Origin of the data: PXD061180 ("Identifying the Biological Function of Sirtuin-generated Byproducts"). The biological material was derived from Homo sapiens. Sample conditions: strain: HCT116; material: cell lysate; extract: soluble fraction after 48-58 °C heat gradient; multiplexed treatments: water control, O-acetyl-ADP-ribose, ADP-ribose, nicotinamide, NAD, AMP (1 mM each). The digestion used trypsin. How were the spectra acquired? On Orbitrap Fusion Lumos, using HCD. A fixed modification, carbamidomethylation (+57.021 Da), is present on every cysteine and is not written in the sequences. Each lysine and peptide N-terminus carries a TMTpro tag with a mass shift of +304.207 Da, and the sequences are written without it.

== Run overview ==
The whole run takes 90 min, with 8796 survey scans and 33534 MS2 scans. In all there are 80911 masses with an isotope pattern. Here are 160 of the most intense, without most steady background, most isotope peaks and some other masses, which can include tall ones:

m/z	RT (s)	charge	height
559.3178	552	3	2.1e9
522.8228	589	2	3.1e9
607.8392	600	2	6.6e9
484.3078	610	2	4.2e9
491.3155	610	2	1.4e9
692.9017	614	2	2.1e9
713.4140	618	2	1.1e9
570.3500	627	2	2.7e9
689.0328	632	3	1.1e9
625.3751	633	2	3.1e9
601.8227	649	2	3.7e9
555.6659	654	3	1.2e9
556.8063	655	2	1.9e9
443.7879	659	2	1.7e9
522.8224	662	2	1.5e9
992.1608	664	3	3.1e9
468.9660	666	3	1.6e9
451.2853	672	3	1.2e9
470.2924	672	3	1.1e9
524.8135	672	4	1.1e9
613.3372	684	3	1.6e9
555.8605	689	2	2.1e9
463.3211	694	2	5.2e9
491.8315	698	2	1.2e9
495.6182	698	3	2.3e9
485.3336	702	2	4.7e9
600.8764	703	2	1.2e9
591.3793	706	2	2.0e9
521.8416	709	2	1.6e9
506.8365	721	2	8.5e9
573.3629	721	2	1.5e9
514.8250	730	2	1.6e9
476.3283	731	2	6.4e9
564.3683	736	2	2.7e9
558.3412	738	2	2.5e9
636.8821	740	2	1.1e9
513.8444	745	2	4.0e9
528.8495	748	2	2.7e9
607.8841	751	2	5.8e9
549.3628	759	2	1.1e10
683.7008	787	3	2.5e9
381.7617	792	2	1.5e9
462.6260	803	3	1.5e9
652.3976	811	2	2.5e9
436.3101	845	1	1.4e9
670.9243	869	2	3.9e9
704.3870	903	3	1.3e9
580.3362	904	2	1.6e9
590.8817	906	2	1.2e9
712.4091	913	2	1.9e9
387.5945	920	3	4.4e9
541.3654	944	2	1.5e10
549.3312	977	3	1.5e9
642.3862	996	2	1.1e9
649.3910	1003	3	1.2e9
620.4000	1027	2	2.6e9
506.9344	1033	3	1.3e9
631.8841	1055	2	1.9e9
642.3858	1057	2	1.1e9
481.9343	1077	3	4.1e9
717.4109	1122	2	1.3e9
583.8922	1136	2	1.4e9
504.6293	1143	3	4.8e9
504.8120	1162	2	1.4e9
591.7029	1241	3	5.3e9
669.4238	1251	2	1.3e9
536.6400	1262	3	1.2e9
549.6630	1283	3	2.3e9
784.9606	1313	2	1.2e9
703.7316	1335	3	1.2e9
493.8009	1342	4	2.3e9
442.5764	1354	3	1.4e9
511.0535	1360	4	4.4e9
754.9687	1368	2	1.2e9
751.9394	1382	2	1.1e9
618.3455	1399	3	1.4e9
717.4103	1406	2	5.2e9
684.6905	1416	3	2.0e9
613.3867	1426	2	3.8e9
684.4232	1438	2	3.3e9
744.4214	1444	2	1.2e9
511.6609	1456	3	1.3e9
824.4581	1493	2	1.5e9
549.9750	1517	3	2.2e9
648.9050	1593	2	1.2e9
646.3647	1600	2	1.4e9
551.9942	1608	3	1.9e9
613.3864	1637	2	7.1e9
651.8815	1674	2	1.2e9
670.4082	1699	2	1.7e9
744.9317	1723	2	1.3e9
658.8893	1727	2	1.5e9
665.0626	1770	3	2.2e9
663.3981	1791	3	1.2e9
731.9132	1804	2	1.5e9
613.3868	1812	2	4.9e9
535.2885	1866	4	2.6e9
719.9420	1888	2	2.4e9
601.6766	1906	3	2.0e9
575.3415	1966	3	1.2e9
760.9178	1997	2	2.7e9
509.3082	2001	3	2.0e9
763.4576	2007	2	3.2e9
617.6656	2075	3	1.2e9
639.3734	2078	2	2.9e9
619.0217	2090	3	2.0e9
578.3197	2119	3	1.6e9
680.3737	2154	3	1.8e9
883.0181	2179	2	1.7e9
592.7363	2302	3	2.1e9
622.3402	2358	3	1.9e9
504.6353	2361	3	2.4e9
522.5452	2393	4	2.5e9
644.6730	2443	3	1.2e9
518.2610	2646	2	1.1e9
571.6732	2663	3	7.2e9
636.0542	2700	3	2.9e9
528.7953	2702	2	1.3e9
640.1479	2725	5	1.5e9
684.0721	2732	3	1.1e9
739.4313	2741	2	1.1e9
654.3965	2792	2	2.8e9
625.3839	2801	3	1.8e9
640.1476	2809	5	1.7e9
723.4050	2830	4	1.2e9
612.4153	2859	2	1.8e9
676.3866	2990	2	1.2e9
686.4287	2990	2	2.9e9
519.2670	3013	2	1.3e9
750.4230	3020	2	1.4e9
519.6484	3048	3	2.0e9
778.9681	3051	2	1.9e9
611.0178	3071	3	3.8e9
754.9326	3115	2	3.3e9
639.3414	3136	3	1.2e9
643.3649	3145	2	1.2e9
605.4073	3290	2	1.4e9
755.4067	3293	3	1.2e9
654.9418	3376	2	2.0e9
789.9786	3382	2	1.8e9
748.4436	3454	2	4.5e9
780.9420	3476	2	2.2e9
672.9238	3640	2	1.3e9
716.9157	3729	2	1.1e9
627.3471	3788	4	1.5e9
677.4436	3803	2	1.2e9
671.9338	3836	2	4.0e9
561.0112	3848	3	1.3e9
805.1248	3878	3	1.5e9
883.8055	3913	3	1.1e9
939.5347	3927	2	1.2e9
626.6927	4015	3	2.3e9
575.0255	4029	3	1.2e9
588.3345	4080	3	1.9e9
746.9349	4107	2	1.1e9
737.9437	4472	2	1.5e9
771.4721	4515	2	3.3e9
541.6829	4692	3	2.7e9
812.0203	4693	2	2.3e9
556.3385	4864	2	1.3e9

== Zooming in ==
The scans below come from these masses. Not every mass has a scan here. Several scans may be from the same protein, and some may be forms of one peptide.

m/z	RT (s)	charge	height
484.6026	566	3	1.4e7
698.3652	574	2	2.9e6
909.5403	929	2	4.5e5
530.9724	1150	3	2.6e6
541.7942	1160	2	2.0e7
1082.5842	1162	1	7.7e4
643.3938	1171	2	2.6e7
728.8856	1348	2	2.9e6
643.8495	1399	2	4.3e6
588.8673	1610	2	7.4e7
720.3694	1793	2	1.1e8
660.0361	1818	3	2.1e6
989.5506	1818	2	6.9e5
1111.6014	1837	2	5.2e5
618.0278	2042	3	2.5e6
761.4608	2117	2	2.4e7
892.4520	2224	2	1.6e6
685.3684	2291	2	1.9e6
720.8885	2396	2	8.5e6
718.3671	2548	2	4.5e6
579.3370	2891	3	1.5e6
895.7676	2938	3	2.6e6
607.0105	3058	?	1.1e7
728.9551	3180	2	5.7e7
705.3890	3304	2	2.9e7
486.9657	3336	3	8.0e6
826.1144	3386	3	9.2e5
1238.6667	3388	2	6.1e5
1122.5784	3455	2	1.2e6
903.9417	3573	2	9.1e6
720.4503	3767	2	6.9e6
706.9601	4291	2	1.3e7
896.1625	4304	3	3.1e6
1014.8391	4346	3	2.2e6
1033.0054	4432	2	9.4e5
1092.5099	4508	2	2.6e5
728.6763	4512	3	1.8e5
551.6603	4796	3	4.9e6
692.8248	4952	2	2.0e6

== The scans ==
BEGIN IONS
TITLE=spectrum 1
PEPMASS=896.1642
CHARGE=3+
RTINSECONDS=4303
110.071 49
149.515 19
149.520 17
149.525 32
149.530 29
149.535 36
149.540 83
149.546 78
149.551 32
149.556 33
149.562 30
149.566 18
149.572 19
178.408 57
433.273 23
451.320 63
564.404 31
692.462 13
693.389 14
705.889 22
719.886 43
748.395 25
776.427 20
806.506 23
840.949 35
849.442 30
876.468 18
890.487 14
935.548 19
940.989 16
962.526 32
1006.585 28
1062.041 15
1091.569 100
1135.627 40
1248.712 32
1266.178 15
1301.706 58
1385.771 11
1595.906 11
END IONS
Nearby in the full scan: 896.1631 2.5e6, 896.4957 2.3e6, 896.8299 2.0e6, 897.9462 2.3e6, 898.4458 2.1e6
Annotation: {"451.320": "y1", "564.404": "y2", "692.462": "y3", "806.506": "y4", "935.548": "y5", "1006.585": "y6", "1135.627": "y7", "1248.712": "y8", "1385.771": "y9", "693.389": "y9^2", "1595.906": "y11", "433.273": "b1", "748.395": "b3", "849.442": "b4", "962.526": "b5", "1091.569": "b6", "1301.706": "b8", "719.886": "b9^2", "776.427": "b10^2", "840.949": "b11^2", "876.468": "b12^2", "940.989": "b13^2", "1062.041": "b15^2", "890.487": "p-17^3", "110.071": "imm(H)"}
Rank 1: QWETLEPLHLEAENQIK
How sure: 0.99
Other contenders: none in contention

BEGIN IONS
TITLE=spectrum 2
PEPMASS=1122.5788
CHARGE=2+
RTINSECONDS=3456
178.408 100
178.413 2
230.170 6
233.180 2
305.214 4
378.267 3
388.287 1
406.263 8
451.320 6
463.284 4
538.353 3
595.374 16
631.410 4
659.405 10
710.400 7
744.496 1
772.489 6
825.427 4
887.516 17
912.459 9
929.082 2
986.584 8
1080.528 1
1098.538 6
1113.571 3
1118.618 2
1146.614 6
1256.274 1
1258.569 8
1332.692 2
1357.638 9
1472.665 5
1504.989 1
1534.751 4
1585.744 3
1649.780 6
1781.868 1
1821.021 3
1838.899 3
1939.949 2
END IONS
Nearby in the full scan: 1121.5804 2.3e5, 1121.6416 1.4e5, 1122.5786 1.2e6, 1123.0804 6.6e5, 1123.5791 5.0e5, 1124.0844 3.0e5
Annotation: {"451.320": "y1", "538.353": "y2", "595.374": "y3", "710.400": "y4", "825.427": "y5", "912.459": "y6", "1098.538": "y7", "1258.569": "y8", "1357.638": "y9", "1472.665": "y10", "1585.744": "y11", "1781.868": "y13", "1838.899": "y14", "406.263": "b1", "463.284": "b2", "659.405": "b4", "772.489": "b5", "887.516": "b6", "986.584": "b7", "1146.614": "b8", "1332.692": "b9", "1534.751": "b11", "1649.780": "b12", "1080.528": "y7-18", "378.267": "a1", "631.410": "a4", "744.496": "a5", "1118.618": "a8", "1113.571": "p-18^2", "305.214": "tag ion"}
Rank 1: TGPVLDVCWSDDGSK
How sure: 0.99
Other contenders: none in contention

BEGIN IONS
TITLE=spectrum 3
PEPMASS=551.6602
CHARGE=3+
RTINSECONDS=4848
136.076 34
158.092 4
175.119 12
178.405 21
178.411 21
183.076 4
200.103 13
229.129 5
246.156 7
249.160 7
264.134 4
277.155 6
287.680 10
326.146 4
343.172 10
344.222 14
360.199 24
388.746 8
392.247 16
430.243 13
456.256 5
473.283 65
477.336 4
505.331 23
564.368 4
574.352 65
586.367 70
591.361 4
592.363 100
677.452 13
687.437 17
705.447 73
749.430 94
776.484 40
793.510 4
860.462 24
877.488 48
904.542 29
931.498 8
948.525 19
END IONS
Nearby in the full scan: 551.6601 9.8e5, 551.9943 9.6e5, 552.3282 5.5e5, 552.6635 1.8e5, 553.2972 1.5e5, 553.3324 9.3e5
Annotation: no ion series assigned
Rank 1: unassigned

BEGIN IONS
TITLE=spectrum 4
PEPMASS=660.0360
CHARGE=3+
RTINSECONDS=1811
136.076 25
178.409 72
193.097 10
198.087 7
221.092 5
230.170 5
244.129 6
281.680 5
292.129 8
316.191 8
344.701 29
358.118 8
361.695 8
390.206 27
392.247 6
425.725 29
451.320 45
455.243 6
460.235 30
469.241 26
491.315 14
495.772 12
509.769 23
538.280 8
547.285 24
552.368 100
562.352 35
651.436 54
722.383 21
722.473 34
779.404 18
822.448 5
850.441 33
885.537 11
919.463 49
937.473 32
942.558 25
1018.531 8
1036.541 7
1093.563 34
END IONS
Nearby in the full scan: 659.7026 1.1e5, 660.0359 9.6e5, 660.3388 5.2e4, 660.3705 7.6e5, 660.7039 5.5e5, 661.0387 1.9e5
Annotation: {"451.320": "y1", "552.368": "y2", "651.436": "y3", "722.473": "y4", "885.537": "y5", "942.558": "y6", "392.247": "b1", "491.315": "b2", "562.352": "b3", "722.383": "b4", "779.404": "b5", "850.441": "b6", "937.473": "b7", "1036.541": "b8", "1093.563": "b9", "919.463": "b7-18", "1018.531": "b8-18", "822.448": "a6", "193.097": "int GY-28", "221.092": "int GY", "244.129": "int SVG", "292.129": "int GYA", "136.076": "imm(Y)"}
Rank 1: SVACGASVGYAVTK
How sure: 0.99
Other contenders: none in contention

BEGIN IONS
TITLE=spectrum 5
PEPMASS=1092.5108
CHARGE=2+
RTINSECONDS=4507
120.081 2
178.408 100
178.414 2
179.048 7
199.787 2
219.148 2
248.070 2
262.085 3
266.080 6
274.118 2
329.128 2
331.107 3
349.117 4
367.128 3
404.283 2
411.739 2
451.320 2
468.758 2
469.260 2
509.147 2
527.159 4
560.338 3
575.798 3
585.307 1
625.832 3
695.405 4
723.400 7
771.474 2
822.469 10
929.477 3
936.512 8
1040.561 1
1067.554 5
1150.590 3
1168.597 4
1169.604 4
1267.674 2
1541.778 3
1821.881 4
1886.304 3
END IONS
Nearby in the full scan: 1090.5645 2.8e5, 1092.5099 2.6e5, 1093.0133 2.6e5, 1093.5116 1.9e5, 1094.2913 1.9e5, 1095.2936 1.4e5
Annotation: {"179.048": "y1", "266.080": "y2", "367.128": "y3", "527.159": "y4", "560.338": "b3", "723.400": "b4", "822.469": "b5", "936.512": "b6", "1067.554": "b7", "1168.597": "b8", "1267.674": "b9", "248.070": "y2-18", "349.117": "y3-18", "509.147": "y4-18", "1150.590": "b8-18", "695.405": "a4", "120.081": "imm(F)", "1169.604": "b8 13C"}
Rank 1: GPTYVNMTVGSFVCTSC
How sure: 0.99
Other contenders: none in contention

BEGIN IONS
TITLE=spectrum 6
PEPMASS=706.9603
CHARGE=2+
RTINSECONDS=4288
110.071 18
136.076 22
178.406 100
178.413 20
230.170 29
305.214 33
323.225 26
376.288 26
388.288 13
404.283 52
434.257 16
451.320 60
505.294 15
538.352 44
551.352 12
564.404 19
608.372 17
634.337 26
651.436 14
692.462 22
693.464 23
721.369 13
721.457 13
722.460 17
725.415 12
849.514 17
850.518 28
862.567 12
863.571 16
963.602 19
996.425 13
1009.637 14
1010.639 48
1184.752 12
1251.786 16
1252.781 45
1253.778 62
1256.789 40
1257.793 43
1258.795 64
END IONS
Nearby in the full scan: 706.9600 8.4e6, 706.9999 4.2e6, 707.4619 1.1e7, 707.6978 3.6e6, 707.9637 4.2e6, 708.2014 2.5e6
Annotation: {"451.320": "y1", "564.404": "y2", "692.462": "y3", "862.567": "y5", "1009.637": "y6", "404.283": "b1", "551.352": "b2", "608.372": "b3", "721.457": "b4", "849.514": "b5", "376.288": "a1", "693.464": "a4", "305.214": "tag ion"}
Rank 1: VFGIQLK
How sure: 0.99
Other contenders: none in contention

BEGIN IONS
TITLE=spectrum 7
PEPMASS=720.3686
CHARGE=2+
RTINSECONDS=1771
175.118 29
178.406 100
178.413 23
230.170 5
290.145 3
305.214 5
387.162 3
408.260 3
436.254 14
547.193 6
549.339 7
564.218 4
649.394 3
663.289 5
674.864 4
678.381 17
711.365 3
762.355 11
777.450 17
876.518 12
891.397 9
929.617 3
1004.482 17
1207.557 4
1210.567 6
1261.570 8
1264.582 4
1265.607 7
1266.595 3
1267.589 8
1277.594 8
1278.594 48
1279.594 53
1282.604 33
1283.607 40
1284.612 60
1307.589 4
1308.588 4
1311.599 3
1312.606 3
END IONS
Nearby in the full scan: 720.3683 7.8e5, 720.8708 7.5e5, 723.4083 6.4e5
Annotation: {"175.118": "y1", "290.145": "y2", "564.218": "y4", "663.289": "y5", "762.355": "y6", "891.397": "y7", "1004.482": "y8", "436.254": "b1", "549.339": "b2", "678.381": "b3", "777.450": "b4", "876.518": "b5", "1265.607": "b8", "387.162": "y3-17", "547.193": "y4-17", "408.260": "a1", "711.365": "p-18^2", "305.214": "tag ion"}
Rank 1: MIEVVCNDR
How sure: 0.99
Other contenders: none in contention

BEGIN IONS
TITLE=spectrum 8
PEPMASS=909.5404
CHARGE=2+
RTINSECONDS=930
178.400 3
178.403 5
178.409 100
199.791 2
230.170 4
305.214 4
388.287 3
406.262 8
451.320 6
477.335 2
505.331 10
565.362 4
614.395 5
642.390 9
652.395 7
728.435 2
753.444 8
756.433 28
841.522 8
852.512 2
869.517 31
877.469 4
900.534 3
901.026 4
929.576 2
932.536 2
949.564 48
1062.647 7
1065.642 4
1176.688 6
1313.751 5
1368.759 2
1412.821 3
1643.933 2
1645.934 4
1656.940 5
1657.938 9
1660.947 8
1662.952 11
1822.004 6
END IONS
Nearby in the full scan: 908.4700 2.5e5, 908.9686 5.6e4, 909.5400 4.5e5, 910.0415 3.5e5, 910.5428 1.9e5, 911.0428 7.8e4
Annotation: {"451.320": "y1", "565.362": "y2", "652.395": "y3", "753.444": "y4", "852.512": "y5", "949.564": "y6", "1062.647": "y7", "1176.688": "y8", "1313.751": "y9", "1412.821": "y10", "406.262": "b1", "505.331": "b2", "642.390": "b3", "756.433": "b4", "869.517": "b5", "1065.642": "b7", "932.536": "y6-17", "477.335": "a2", "614.395": "a3", "728.435": "a4", "841.522": "a5", "900.534": "p-18^2", "901.026": "p-17^2", "305.214": "tag ion"}
Rank 1: TVHNIPVTSNK
How sure: 0.99
Other contenders: none in contention

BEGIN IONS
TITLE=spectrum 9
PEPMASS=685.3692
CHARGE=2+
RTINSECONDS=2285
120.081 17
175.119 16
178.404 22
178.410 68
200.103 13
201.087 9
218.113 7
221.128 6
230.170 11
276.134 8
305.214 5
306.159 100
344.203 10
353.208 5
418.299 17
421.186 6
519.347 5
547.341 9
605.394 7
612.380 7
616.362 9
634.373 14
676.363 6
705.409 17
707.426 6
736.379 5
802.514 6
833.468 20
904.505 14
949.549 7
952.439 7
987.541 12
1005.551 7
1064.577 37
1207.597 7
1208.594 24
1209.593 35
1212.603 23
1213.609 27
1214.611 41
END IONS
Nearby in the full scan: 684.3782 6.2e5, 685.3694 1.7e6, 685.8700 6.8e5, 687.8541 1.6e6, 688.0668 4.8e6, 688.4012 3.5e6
Annotation: {"175.119": "y1", "306.159": "y2", "421.186": "y3", "952.439": "y8", "418.299": "b1", "519.347": "b2", "707.426": "b4", "949.549": "b6", "1064.577": "b7", "676.363": "p-18^2", "305.214": "tag ion"}
Rank 1: LTTSLEDMR
How sure: 0.99
Other contenders: none in contention

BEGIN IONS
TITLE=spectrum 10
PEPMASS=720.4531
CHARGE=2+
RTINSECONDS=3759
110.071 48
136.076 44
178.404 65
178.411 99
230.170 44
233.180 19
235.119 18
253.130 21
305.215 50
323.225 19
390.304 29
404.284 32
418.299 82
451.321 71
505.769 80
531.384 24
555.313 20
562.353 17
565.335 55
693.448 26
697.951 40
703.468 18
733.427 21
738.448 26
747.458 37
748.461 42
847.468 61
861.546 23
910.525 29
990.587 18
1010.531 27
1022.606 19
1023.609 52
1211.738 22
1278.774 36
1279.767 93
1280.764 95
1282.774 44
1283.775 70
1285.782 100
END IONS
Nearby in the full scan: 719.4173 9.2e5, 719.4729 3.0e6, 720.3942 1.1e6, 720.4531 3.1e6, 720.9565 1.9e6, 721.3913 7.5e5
Annotation: {"451.321": "y1", "693.448": "y3", "1022.606": "y6", "418.299": "b1", "531.384": "b2", "747.458": "b4", "562.353": "y2-18", "390.304": "a1", "305.215": "tag ion"}
Rank 1: ILSEIEK
How sure: 0.45
Other contenders: LLSEIEK (0.45)

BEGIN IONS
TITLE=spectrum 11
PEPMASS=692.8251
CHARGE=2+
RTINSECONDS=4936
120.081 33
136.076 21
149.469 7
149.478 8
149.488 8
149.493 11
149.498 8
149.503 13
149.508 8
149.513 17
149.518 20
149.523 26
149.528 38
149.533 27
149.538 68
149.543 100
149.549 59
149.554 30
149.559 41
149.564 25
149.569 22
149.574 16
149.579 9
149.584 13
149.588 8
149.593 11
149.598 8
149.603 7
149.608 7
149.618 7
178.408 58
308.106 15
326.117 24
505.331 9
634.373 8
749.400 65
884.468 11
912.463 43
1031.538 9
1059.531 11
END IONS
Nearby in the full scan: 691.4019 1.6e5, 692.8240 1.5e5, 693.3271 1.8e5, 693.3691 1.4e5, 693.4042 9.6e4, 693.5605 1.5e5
Annotation: {"326.117": "y2", "505.331": "b2", "634.373": "b3", "749.400": "b4", "912.463": "b5", "1059.531": "b6", "308.106": "y2-18", "884.468": "a5", "1031.538": "a6", "120.081": "imm(F)", "136.076": "imm(Y)"}
Rank 1: TVEDYFCF
How sure: 0.98
Other contenders: none in contention

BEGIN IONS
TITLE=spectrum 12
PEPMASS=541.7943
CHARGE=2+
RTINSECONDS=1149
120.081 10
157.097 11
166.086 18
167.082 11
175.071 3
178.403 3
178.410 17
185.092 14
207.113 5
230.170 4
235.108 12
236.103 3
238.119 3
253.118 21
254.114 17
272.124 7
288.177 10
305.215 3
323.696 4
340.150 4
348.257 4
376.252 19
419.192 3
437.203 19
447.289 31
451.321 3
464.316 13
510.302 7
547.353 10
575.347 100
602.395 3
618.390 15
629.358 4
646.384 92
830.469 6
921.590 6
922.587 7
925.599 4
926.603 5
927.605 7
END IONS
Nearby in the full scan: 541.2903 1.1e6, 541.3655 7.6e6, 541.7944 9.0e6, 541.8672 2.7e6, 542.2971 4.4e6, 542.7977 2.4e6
Annotation: {"166.086": "y1", "253.118": "y2", "340.150": "y3", "437.203": "y4", "376.252": "b1", "447.289": "b2", "575.347": "b3", "646.384": "b4", "830.469": "b6", "235.108": "y2-18", "419.192": "y4-18", "629.358": "b4-17", "348.257": "a1", "547.353": "a3", "618.390": "a4", "157.097": "int PS-28", "167.082": "int PS-18", "175.071": "int SS", "185.092": "int PS", "254.114": "int PSS-18", "272.124": "int PSS", "120.081": "imm(F)", "305.215": "tag ion"}
Rank 1: AAQAPSSF
How sure: 0.99
Other contenders: none in contention

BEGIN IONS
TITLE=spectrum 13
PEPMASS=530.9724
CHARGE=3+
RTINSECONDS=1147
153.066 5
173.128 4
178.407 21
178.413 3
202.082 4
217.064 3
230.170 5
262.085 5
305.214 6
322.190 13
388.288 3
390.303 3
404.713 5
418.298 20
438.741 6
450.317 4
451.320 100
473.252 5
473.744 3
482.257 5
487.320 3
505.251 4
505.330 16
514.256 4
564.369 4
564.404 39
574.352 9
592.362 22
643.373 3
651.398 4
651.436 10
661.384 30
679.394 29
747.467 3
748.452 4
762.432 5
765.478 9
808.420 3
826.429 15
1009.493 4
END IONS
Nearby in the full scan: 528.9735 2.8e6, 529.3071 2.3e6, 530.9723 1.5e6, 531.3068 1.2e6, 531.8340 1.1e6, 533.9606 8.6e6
Annotation: {"451.320": "y1", "564.404": "y2", "651.436": "y3", "765.478": "y4", "418.298": "b1", "505.330": "b2", "592.362": "b3", "679.394": "b4", "826.429": "b5", "747.467": "y4-18", "748.452": "y4-17", "487.320": "b2-18", "574.352": "b3-18", "661.384": "b4-18", "762.432": "b5-64", "808.420": "b5-18", "1009.493": "b7-18", "390.303": "a1", "564.369": "a3", "651.398": "a4", "202.082": "int NS", "262.085": "int M(+15.99)N", "305.214": "tag ion"}
Rank 1: LSSSM(+15.99)NSIK
How sure: 0.99
Other contenders: none in contention

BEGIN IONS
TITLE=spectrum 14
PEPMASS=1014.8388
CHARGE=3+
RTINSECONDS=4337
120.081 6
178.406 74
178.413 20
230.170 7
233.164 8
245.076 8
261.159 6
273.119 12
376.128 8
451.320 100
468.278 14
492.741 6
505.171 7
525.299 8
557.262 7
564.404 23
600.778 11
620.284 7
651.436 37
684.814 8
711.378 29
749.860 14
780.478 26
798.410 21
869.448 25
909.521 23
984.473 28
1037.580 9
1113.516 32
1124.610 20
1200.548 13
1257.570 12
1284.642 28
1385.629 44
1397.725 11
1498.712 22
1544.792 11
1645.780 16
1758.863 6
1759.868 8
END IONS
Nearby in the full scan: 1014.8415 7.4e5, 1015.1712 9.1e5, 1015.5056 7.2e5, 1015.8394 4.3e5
Annotation: {"451.320": "y1", "564.404": "y2", "651.436": "y3", "780.478": "y4", "909.521": "y5", "1037.580": "y6", "1124.610": "y7", "1284.642": "y8", "1397.725": "y9", "1544.792": "y10", "468.278": "b1", "525.299": "b2", "711.378": "b3", "798.410": "b4", "869.448": "b5", "984.473": "b6", "1113.516": "b7", "1200.548": "b8", "1257.570": "b9", "1385.629": "b10", "1498.712": "b11", "1645.780": "b12", "1758.863": "b13", "233.164": "int IF-28", "245.076": "int DE", "261.159": "int IF", "273.119": "int SGQ", "376.128": "int CSQ", "505.171": "int CSQE", "120.081": "imm(F)", "1759.868": "b13 13C"}
Rank 1: YGWSADESGQIFICSQEESIK
How sure: 0.99
Other contenders: none in contention

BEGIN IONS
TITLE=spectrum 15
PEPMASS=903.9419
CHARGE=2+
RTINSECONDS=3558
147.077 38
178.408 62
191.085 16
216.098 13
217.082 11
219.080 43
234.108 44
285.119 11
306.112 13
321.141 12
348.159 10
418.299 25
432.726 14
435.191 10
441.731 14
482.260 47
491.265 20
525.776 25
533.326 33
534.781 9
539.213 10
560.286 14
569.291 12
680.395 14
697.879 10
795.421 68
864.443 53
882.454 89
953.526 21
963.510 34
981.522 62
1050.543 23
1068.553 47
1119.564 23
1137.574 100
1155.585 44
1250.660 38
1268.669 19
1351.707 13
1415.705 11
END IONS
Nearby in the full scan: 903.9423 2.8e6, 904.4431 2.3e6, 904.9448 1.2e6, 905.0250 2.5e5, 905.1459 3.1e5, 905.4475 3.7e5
Annotation: {"147.077": "y1", "234.108": "y2", "321.141": "y3", "539.213": "y5", "418.299": "b1", "533.326": "b2", "680.395": "b3", "795.421": "b4", "882.454": "b5", "981.522": "b6", "1068.553": "b7", "1155.585": "b8", "1268.669": "b9", "1415.705": "b10", "216.098": "y2-18", "217.082": "y2-17", "864.443": "b5-18", "963.510": "b6-18", "1050.543": "b7-18", "1137.574": "b8-18", "1250.660": "b9-18", "1351.707": "b10-64", "953.526": "a6", "191.085": "int M(+15.99)A-28", "219.080": "int M(+15.99)A", "306.112": "int M(+15.99)AS", "348.159": "int SIM(+15.99)", "435.191": "int SSIM(+15.99)"}
Rank 1: IDFDSVSSIM(+15.99)ASSQ
How sure: 0.99
Other contenders: none in contention

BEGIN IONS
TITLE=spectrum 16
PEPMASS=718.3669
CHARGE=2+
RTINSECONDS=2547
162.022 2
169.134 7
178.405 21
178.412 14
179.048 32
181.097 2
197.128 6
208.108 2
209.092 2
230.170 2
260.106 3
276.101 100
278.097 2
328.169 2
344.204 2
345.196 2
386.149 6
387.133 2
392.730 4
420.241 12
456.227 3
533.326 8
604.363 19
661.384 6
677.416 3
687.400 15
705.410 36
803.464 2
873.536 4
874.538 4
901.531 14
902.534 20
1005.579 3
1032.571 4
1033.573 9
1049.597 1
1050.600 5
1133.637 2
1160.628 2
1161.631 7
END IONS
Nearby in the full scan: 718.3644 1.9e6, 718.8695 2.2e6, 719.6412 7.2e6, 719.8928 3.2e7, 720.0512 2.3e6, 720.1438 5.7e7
Annotation: {"179.048": "y1", "276.101": "y2", "420.241": "b1", "533.326": "b2", "604.363": "b3", "705.410": "b4", "901.531": "b6", "1032.571": "b7", "1160.628": "b8", "386.149": "y3-18", "387.133": "y3-17", "687.400": "b4-18", "677.416": "a4", "873.536": "a6", "169.134": "int PV-28", "197.128": "int PV", "260.106": "int MQ", "328.169": "int PVM", "456.227": "int PVMQ", "874.538": "a6 13C"}
Rank 1: DLATPVMQPC
How sure: 0.99
Other contenders: none in contention

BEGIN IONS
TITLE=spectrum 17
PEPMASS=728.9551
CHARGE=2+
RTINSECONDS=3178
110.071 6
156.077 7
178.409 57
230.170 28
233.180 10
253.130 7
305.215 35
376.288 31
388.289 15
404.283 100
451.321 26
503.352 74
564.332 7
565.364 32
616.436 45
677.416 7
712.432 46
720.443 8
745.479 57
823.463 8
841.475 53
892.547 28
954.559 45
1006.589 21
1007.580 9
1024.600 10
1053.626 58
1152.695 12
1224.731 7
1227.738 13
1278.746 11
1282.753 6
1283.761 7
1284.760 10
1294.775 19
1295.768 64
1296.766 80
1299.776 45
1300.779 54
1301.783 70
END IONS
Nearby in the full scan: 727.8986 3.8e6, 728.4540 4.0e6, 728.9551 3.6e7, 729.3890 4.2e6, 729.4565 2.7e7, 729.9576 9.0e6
Annotation: {"451.321": "y1", "565.364": "y2", "712.432": "y3", "841.475": "y4", "954.559": "y5", "1053.626": "y6", "404.283": "b1", "503.352": "b2", "616.436": "b3", "745.479": "b4", "892.547": "b5", "1006.589": "b6", "823.463": "y4-18", "376.288": "a1", "720.443": "p-17^2", "305.215": "tag ion"}
Rank 1: VVIEFNK
How sure: 0.99
Other contenders: none in contention

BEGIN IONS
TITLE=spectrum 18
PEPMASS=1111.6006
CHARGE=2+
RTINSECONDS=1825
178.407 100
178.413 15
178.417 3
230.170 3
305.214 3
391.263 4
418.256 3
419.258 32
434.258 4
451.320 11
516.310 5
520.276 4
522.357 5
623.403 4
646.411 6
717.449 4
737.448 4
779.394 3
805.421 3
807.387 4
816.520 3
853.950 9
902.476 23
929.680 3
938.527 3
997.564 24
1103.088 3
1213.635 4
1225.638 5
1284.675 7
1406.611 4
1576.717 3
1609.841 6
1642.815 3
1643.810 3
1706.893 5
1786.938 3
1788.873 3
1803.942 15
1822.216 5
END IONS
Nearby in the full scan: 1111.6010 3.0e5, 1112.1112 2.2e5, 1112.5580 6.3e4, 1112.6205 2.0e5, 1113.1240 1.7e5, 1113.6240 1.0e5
Annotation: {"451.320": "y1", "522.357": "y2", "623.403": "y3", "737.448": "y4", "997.564": "y6", "1213.635": "y8", "1284.675": "y9", "1609.841": "y12", "805.421": "y12^2", "1706.893": "y13", "853.950": "y13^2", "1803.942": "y14", "902.476": "y14^2", "419.258": "b1", "516.310": "b2", "938.527": "b6", "1225.638": "b9", "391.263": "a1", "1103.088": "p-17^2", "520.276": "int PPPLD", "305.214": "tag ion"}
Rank 1: NPPPLDASEPYNTAK
How sure: 0.99
Other contenders: none in contention

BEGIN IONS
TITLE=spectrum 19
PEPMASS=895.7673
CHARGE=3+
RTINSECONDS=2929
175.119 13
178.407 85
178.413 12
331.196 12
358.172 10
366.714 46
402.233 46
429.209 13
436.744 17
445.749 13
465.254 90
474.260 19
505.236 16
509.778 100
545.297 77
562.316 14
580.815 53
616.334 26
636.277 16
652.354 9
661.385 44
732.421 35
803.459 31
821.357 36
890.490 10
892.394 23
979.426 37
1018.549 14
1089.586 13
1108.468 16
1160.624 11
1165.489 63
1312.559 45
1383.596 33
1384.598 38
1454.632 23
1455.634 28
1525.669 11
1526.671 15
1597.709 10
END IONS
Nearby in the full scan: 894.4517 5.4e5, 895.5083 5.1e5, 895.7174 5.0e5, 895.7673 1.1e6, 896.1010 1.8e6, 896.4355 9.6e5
Annotation: {"175.119": "y1", "505.236": "y4", "636.277": "y5", "821.357": "y7", "892.394": "y8", "979.426": "y9", "1108.468": "y10", "1165.489": "y11", "1312.559": "y12", "1383.596": "y13", "1454.632": "y14", "1525.669": "y15", "562.316": "b3", "661.385": "b4", "732.421": "b5", "803.459": "b6", "890.490": "b7", "1018.549": "b9", "1089.586": "b10", "1160.624": "b11", "1384.598": "y13 13C", "1455.634": "y14 13C", "1526.671": "y15 13C"}
Rank 1: GEAVAASGAAAAAAFGESAGQMSNER
How sure: 0.99
Other contenders: none in contention

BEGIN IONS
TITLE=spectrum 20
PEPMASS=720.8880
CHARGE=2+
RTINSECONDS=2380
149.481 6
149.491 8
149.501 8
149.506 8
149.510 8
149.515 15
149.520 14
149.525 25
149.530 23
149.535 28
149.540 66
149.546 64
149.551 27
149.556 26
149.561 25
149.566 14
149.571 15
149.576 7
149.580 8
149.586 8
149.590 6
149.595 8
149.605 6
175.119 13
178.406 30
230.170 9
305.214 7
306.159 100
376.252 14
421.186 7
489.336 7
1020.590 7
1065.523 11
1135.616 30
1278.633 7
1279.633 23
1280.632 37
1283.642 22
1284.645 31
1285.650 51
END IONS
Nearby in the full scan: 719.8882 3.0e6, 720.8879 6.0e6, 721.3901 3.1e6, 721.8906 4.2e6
Relative to scan 9, this peptide measures about 71.04 Da heavier. Shared peaks include that scan's y1, y2 and y3. Shifted by that mass: scan 9's b1 to 489.336 (b2 here), b6 to 1020.590 (b7 here), b7 to 1135.616 (b8 here).
Annotation: {"175.119": "y1", "306.159": "y2", "421.186": "y3", "1065.523": "y9", "376.252": "b1", "489.336": "b2", "1020.590": "b7", "1135.616": "b8", "305.214": "tag ion"}
Rank 1: ALTTSLEDMR
How sure: 0.99
Other contenders: none in contention

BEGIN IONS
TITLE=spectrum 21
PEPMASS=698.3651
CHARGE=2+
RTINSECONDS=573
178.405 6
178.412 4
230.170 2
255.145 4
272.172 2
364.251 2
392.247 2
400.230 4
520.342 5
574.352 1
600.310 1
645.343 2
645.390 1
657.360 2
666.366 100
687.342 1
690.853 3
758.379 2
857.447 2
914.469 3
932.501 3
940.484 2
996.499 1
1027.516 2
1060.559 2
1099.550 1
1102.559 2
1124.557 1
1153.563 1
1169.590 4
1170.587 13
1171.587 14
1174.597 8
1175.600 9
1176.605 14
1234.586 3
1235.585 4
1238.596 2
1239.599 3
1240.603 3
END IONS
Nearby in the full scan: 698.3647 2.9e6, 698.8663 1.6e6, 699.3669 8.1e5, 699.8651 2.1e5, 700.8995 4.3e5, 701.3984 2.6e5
Annotation: {"272.172": "y2", "400.230": "y3", "600.310": "y5", "687.342": "y6", "758.379": "y7", "857.447": "y8", "392.247": "b1", "996.499": "b7", "1124.557": "b8", "255.145": "y2-17", "940.484": "y9-64", "574.352": "b3-64", "645.390": "b4-64", "932.501": "b7-64", "1060.559": "b8-64", "364.251": "a1", "666.366": "p-64^2"}
Rank 1: SM(+15.99)VASAEQPR
How sure: 0.90
Other contenders: none in contention

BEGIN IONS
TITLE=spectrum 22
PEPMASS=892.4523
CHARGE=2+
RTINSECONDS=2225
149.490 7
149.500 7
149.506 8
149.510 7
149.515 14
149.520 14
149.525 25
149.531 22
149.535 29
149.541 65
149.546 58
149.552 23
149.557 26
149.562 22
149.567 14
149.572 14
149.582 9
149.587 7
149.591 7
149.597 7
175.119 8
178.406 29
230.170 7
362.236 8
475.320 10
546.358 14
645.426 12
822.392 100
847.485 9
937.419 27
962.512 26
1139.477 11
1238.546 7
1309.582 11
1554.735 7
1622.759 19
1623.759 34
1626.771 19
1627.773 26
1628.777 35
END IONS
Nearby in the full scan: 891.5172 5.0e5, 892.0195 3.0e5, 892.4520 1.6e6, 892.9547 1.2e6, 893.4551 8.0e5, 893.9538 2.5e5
Annotation: {"175.119": "y1", "822.392": "y7", "937.419": "y8", "1139.477": "y10", "1238.546": "y11", "1309.582": "y12", "362.236": "b1", "475.320": "b2", "546.358": "b3", "645.426": "b4", "847.485": "b6", "962.512": "b7"}
Rank 1: GLAVSDN(+0.98)GPCLGYR
How sure: 0.99
Other contenders: none in contention

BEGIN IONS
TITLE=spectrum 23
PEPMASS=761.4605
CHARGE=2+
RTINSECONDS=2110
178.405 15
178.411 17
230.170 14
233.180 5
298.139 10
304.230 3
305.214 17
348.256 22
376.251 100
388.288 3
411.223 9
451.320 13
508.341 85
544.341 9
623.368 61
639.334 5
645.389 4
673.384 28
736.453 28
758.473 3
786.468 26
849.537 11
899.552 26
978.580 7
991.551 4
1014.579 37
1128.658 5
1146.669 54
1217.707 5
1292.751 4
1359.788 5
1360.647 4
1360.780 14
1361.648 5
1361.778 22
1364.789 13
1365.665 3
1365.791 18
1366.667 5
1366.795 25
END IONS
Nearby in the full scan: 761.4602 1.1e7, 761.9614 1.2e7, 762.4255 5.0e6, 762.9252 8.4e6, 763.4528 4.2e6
Annotation: {"451.320": "y1", "508.341": "y2", "623.368": "y3", "736.453": "y4", "849.537": "y5", "978.580": "y6", "1146.669": "y8", "376.251": "b1", "544.341": "b3", "673.384": "b4", "786.468": "b5", "899.552": "b6", "1014.579": "b7", "1128.658": "y8-18", "348.256": "a1", "645.389": "a4", "758.473": "a5", "298.139": "int PAE", "411.223": "int PAEI", "639.334": "int PAEILN(+0.98)", "305.214": "tag ion"}
Rank 1: APAEILN(+0.98)GK
How sure: 0.99
Other contenders: none in contention

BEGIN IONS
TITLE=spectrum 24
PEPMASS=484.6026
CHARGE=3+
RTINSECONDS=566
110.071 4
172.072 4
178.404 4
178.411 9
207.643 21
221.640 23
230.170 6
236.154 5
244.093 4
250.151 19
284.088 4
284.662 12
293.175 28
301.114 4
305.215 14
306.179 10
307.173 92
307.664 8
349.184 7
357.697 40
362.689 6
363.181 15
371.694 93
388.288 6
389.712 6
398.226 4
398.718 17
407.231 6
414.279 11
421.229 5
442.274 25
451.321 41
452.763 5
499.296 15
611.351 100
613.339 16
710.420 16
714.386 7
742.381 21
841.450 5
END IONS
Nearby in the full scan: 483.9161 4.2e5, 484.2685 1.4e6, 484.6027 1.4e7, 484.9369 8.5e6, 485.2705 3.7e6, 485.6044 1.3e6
Annotation: {"451.321": "y1", "611.351": "y2", "306.179": "y2^2", "710.420": "y3", "442.274": "b1", "221.640": "b1^2", "499.296": "b2", "250.151": "b2^2", "613.339": "b3", "307.173": "b3^2", "742.381": "b4", "371.694": "b4^2", "841.450": "b5", "421.229": "b5^2", "362.689": "b4-18^2", "363.181": "b4-17^2", "414.279": "a1", "714.386": "a4", "172.072": "int GN", "244.093": "int NE", "301.114": "int GNE", "110.071": "imm(H)", "305.215": "tag ion"}
Rank 1: HGNEVCK
How sure: 0.99
Other contenders: none in contention

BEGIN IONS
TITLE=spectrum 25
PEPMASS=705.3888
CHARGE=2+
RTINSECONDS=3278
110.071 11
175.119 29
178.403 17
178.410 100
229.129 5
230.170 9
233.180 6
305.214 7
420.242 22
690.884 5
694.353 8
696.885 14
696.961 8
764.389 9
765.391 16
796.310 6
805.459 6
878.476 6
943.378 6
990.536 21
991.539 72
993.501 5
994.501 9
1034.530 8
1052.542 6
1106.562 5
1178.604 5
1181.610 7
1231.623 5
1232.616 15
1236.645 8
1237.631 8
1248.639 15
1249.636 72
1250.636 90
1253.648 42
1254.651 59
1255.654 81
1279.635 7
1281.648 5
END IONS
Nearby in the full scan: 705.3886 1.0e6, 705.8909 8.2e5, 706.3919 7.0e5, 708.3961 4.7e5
Annotation: {"175.119": "y1", "990.536": "y9", "420.242": "b1", "764.389": "b4", "229.129": "y2-17", "696.885": "p-17^2", "305.214": "tag ion"}
Rank 1: DWSALSSLAR
How sure: 0.90
Other contenders: none in contention

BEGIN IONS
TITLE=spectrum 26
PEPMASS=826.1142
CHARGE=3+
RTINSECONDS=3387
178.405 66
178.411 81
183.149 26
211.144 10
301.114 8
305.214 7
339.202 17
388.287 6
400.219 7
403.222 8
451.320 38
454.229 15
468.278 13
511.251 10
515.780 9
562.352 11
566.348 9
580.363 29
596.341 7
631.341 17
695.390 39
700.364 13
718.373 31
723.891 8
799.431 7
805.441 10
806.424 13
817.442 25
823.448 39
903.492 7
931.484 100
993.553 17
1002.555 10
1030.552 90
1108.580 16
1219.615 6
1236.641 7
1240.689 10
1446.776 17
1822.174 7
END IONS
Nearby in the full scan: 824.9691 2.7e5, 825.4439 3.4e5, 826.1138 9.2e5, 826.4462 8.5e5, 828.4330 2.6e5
Annotation: {"451.320": "y1", "580.363": "y2", "695.390": "y3", "823.448": "y4", "993.553": "y6", "1108.580": "y7", "1236.641": "y8", "1446.776": "y10", "723.891": "y10^2", "468.278": "b1", "631.341": "b2", "718.373": "b3", "817.442": "b4", "931.484": "b5", "1030.552": "b6", "1240.689": "b8", "562.352": "y2-18", "805.441": "y4-18", "806.424": "y4-17", "403.222": "y4-18^2", "1219.615": "y8-17", "700.364": "b3-18", "799.431": "b4-18", "903.492": "a5", "1002.555": "a6", "183.149": "int PI-28", "211.144": "int PI", "301.114": "int QDG", "339.202": "int PIQ", "400.219": "int SVNV", "454.229": "int PIQD", "511.251": "int PIQDG", "305.214": "tag ion"}
Rank 1: YYSVNVPIQDGIQDEK
How sure: 0.99
Other contenders: none in contention

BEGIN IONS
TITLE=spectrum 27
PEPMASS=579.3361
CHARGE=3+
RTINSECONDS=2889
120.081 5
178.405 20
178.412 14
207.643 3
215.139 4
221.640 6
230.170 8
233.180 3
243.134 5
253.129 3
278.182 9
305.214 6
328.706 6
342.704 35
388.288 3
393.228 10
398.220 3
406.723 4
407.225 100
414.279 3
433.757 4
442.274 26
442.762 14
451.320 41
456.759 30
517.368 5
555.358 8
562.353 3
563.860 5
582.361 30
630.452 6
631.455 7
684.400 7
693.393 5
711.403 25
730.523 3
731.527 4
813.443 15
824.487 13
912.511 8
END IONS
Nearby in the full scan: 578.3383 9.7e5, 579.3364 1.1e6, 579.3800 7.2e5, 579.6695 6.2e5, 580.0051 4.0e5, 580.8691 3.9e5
Annotation: {"451.320": "y1", "582.361": "y2", "711.403": "y3", "824.487": "y4", "442.274": "b1", "221.640": "b1^2", "555.358": "b2", "278.182": "b2^2", "684.400": "b3", "342.704": "b3^2", "813.443": "b4", "407.225": "b4^2", "912.511": "b5", "456.759": "b5^2", "693.393": "y3-18", "398.220": "b4-18^2", "414.279": "a1", "215.139": "int LE-28", "243.134": "int LE", "305.214": "tag ion"}
Rank 1: HLEEVLEMK
How sure: 0.99
Other contenders: none in contention

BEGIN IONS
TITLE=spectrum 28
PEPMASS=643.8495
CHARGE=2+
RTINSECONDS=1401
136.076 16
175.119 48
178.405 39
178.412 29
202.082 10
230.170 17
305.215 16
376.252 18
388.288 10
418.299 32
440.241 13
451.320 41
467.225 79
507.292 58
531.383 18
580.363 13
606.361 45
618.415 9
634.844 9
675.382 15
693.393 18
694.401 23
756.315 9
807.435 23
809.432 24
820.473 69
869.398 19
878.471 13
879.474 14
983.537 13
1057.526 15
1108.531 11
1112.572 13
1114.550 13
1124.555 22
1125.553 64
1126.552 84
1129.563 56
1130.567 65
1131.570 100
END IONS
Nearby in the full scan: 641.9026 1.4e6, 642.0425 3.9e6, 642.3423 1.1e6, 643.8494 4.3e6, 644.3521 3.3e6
Annotation: {"175.119": "y1", "467.225": "y3", "756.315": "y6", "869.398": "y7", "418.299": "b1", "531.383": "b2", "618.415": "b3", "820.473": "b5", "983.537": "b6", "1112.572": "b7", "634.844": "p-18^2", "136.076": "imm(Y)", "305.215": "tag ion"}
Rank 1: LISSDYER
How sure: 0.90
Other contenders: LLSSDYER (0.05)

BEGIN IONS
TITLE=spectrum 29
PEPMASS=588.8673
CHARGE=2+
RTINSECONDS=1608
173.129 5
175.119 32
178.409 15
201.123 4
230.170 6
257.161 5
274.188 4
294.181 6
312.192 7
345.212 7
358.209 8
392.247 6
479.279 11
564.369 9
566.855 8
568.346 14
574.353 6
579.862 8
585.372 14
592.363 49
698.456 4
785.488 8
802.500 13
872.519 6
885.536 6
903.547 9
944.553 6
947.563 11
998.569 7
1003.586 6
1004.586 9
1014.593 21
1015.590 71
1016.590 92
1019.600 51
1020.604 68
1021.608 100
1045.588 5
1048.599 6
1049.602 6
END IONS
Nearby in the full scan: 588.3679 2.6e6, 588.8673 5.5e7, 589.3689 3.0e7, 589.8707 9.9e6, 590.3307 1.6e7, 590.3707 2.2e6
Annotation: {"175.119": "y1", "274.188": "y2", "585.372": "y5", "698.456": "y6", "785.488": "y7", "392.247": "b1", "479.279": "b2", "592.363": "b3", "802.500": "b5", "903.547": "b6", "257.161": "y2-17", "358.209": "y3-17", "568.346": "y5-17", "574.353": "b3-18", "885.536": "b6-18", "564.369": "a3", "579.862": "p-18^2", "294.181": "int PIT-18", "312.192": "int PIT"}
Rank 1: SSIPITVR
How sure: 0.99
Other contenders: none in contention

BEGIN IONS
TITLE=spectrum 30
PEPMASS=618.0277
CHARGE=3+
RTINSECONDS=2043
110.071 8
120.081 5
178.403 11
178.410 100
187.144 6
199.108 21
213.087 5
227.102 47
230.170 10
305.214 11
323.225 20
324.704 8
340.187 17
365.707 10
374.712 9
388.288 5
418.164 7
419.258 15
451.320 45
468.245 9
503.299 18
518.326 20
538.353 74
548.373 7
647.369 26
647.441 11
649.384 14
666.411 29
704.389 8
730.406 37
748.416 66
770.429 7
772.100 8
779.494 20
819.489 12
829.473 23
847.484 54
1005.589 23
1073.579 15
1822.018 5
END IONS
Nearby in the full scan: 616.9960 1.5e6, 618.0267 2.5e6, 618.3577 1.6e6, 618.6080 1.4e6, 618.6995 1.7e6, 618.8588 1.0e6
Annotation: {"451.320": "y1", "538.353": "y2", "666.411": "y3", "779.494": "y4", "1005.589": "y6", "503.299": "y6^2", "419.258": "b1", "518.326": "b2", "647.369": "b3", "748.416": "b4", "847.484": "b5", "1073.579": "b7", "649.384": "y3-17", "324.704": "y3-18^2", "730.406": "b4-18", "829.473": "b5-18", "819.489": "a5", "199.108": "int PE-28", "227.102": "int PE", "340.187": "int PEL", "468.245": "int PELQ", "305.214": "tag ion"}
Rank 1: NVETVPELQSK
How sure: 0.99
Other contenders: none in contention

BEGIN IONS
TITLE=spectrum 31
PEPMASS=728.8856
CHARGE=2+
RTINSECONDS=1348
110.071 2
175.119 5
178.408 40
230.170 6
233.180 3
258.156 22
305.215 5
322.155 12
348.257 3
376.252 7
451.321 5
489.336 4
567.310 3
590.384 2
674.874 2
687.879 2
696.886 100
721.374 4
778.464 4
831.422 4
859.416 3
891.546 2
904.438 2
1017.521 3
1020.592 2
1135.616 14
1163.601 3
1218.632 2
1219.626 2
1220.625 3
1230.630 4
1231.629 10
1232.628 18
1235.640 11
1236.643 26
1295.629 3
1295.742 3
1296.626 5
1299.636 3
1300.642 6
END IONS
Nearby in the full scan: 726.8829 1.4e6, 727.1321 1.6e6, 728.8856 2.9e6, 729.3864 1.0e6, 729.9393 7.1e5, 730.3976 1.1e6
Compared with scan 20, this peptide measures about 16.00 Da heavier. Shared peaks include scan 20's b1, b2, b7, b8 and y1. Moved by the same mass: that scan's y2 to 322.155.
Annotation: {"175.119": "y1", "322.155": "y2", "376.252": "b1", "489.336": "b2", "590.384": "b3", "778.464": "b5", "891.546": "b6", "1020.592": "b7", "1135.616": "b8", "258.156": "y2-64", "904.438": "y8-64", "1017.521": "y9-64", "348.257": "a1", "696.886": "p-64^2", "305.215": "tag ion"}
Rank 1: ALTTSLEDM(+15.99)R
How sure: 0.99
Other contenders: none in contention

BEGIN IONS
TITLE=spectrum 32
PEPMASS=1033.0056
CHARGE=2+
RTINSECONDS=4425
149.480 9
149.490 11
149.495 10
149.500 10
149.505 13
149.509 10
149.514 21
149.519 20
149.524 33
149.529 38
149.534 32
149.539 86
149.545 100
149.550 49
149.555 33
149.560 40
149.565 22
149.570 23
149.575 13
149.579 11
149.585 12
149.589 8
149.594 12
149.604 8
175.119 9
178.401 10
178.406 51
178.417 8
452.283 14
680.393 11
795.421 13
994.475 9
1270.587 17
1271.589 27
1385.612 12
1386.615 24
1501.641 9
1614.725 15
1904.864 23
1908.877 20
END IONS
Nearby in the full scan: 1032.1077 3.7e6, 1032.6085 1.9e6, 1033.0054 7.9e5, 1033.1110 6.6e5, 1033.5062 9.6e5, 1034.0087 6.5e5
Annotation: {"175.119": "y1", "994.475": "y8", "1270.587": "y10", "1385.612": "y11", "452.283": "b1", "680.393": "b3", "795.421": "b4"}
Rank 1: FLDDFESCPALYQR
How sure: 0.90
Other contenders: none in contention

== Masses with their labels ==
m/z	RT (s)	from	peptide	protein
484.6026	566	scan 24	HGNEVCK	AGFG1
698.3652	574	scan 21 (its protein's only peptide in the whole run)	SM(+15.99)VASAEQPR	PPP1R2B (or a close relative) (rests on one peptide)
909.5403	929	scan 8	TVHNIPVTSNK	ABR
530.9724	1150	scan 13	LSSSM(+15.99)NSIK	ERC1
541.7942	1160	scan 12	AAQAPSSF	MTHFD1
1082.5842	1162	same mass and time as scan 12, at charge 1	AAQAPSSF	MTHFD1
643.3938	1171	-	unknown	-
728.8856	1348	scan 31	ALTTSLEDM(+15.99)R	MTHFD1
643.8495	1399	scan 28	LISSDYER	ABR (or a close relative)
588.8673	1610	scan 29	SSIPITVR	MCM5
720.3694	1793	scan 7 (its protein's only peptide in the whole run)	MIEVVCNDR	UBL5 (rests on one peptide)
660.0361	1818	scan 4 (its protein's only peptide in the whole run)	SVACGASVGYAVTK	RCC1 (rests on one peptide)
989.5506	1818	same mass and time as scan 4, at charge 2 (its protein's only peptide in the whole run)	SVACGASVGYAVTK	RCC1 (rests on one peptide)
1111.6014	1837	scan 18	NPPPLDASEPYNTAK	LIAS
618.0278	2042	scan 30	NVETVPELQSK	LIAS
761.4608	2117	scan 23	APAEILN(+0.98)GK	MTHFD1
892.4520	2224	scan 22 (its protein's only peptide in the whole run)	GLAVSDN(+0.98)GPCLGYR	ACSL5 (rests on one peptide)
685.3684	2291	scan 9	LTTSLEDMR	MTHFD1
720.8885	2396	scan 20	ALTTSLEDMR	MTHFD1
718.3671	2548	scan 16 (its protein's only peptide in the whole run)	DLATPVMQPC	TXLNG (rests on one peptide)
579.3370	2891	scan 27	HLEEVLEMK	ERC1
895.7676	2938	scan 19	GEAVAASGAAAAAAFGESAGQMSNER	FAM177A1
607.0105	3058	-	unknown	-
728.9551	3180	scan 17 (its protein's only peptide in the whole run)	VVIEFNK	MYL6B (rests on one peptide)
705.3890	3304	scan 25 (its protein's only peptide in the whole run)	DWSALSSLAR	LAD1 (rests on one peptide)
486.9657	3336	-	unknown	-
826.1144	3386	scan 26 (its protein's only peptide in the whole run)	YYSVNVPIQDGIQDEK	HDAC8 (rests on one peptide)
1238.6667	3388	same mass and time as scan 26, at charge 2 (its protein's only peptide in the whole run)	YYSVNVPIQDGIQDEK	HDAC8 (rests on one peptide)
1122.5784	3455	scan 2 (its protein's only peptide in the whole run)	TGPVLDVCWSDDGSK	RAE1 (rests on one peptide)
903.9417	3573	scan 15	IDFDSVSSIM(+15.99)ASSQ	EIF3K
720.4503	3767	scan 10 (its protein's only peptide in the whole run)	ILSEIEK (I or L uncertain)	LRRIQ1 (or a close relative) (rests on one peptide)
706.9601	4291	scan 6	VFGIQLK	MAGED2
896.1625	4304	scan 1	QWETLEPLHLEAENQIK	SYNE2
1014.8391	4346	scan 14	YGWSADESGQIFICSQEESIK	EIF3K
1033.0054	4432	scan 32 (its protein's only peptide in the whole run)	FLDDFESCPALYQR	GGACT (rests on one peptide)
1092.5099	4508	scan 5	GPTYVNMTVGSFVCTSC	AGFG1
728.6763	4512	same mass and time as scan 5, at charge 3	GPTYVNMTVGSFVCTSC	AGFG1
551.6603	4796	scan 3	unknown	-
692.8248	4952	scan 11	TVEDYFCF	GTF2I

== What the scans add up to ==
- Scans 5 and 24: 2 peptides of Arf-GAP domain and FG repeat-containing protein 1 (AGFG1, P52594). These scans cover residues 36-52 and 84-90 of its 562 residues.
- Scans 8 and 28: 2 peptides of Active breakpoint cluster region-related protein (ABR, Q12979). These scans cover residues 440-447 and 484-494 of its 859 residues. 1 of the peptides could also come from a close relative.
- Scans 9, 12, 20, 23 and 31: 4 peptides of C-1-tetrahydrofolate synthase, cytoplasmic (MTHFD1, P11586). These scans cover residues 2-10, 574-583 and 805-812 of its 935 residues.
- Scans 13 and 27: 2 peptides of ELKS/Rab6-interacting/CAST family member 1 (ERC1, Q8IUD2). These scans cover residues 179-187 and 919-927 of its 1116 residues.
- Scans 14 and 15: 2 peptides of Eukaryotic translation initiation factor 3 subunit K (EIF3K, Q9UBQ5). These scans cover residues 177-197 and 205-218 of its 218 residues.
- Scans 18 and 30: 2 peptides of Lipoyl synthase, mitochondrial (LIAS, O43766). These scans cover residues 151-165 and 237-247 of its 372 residues.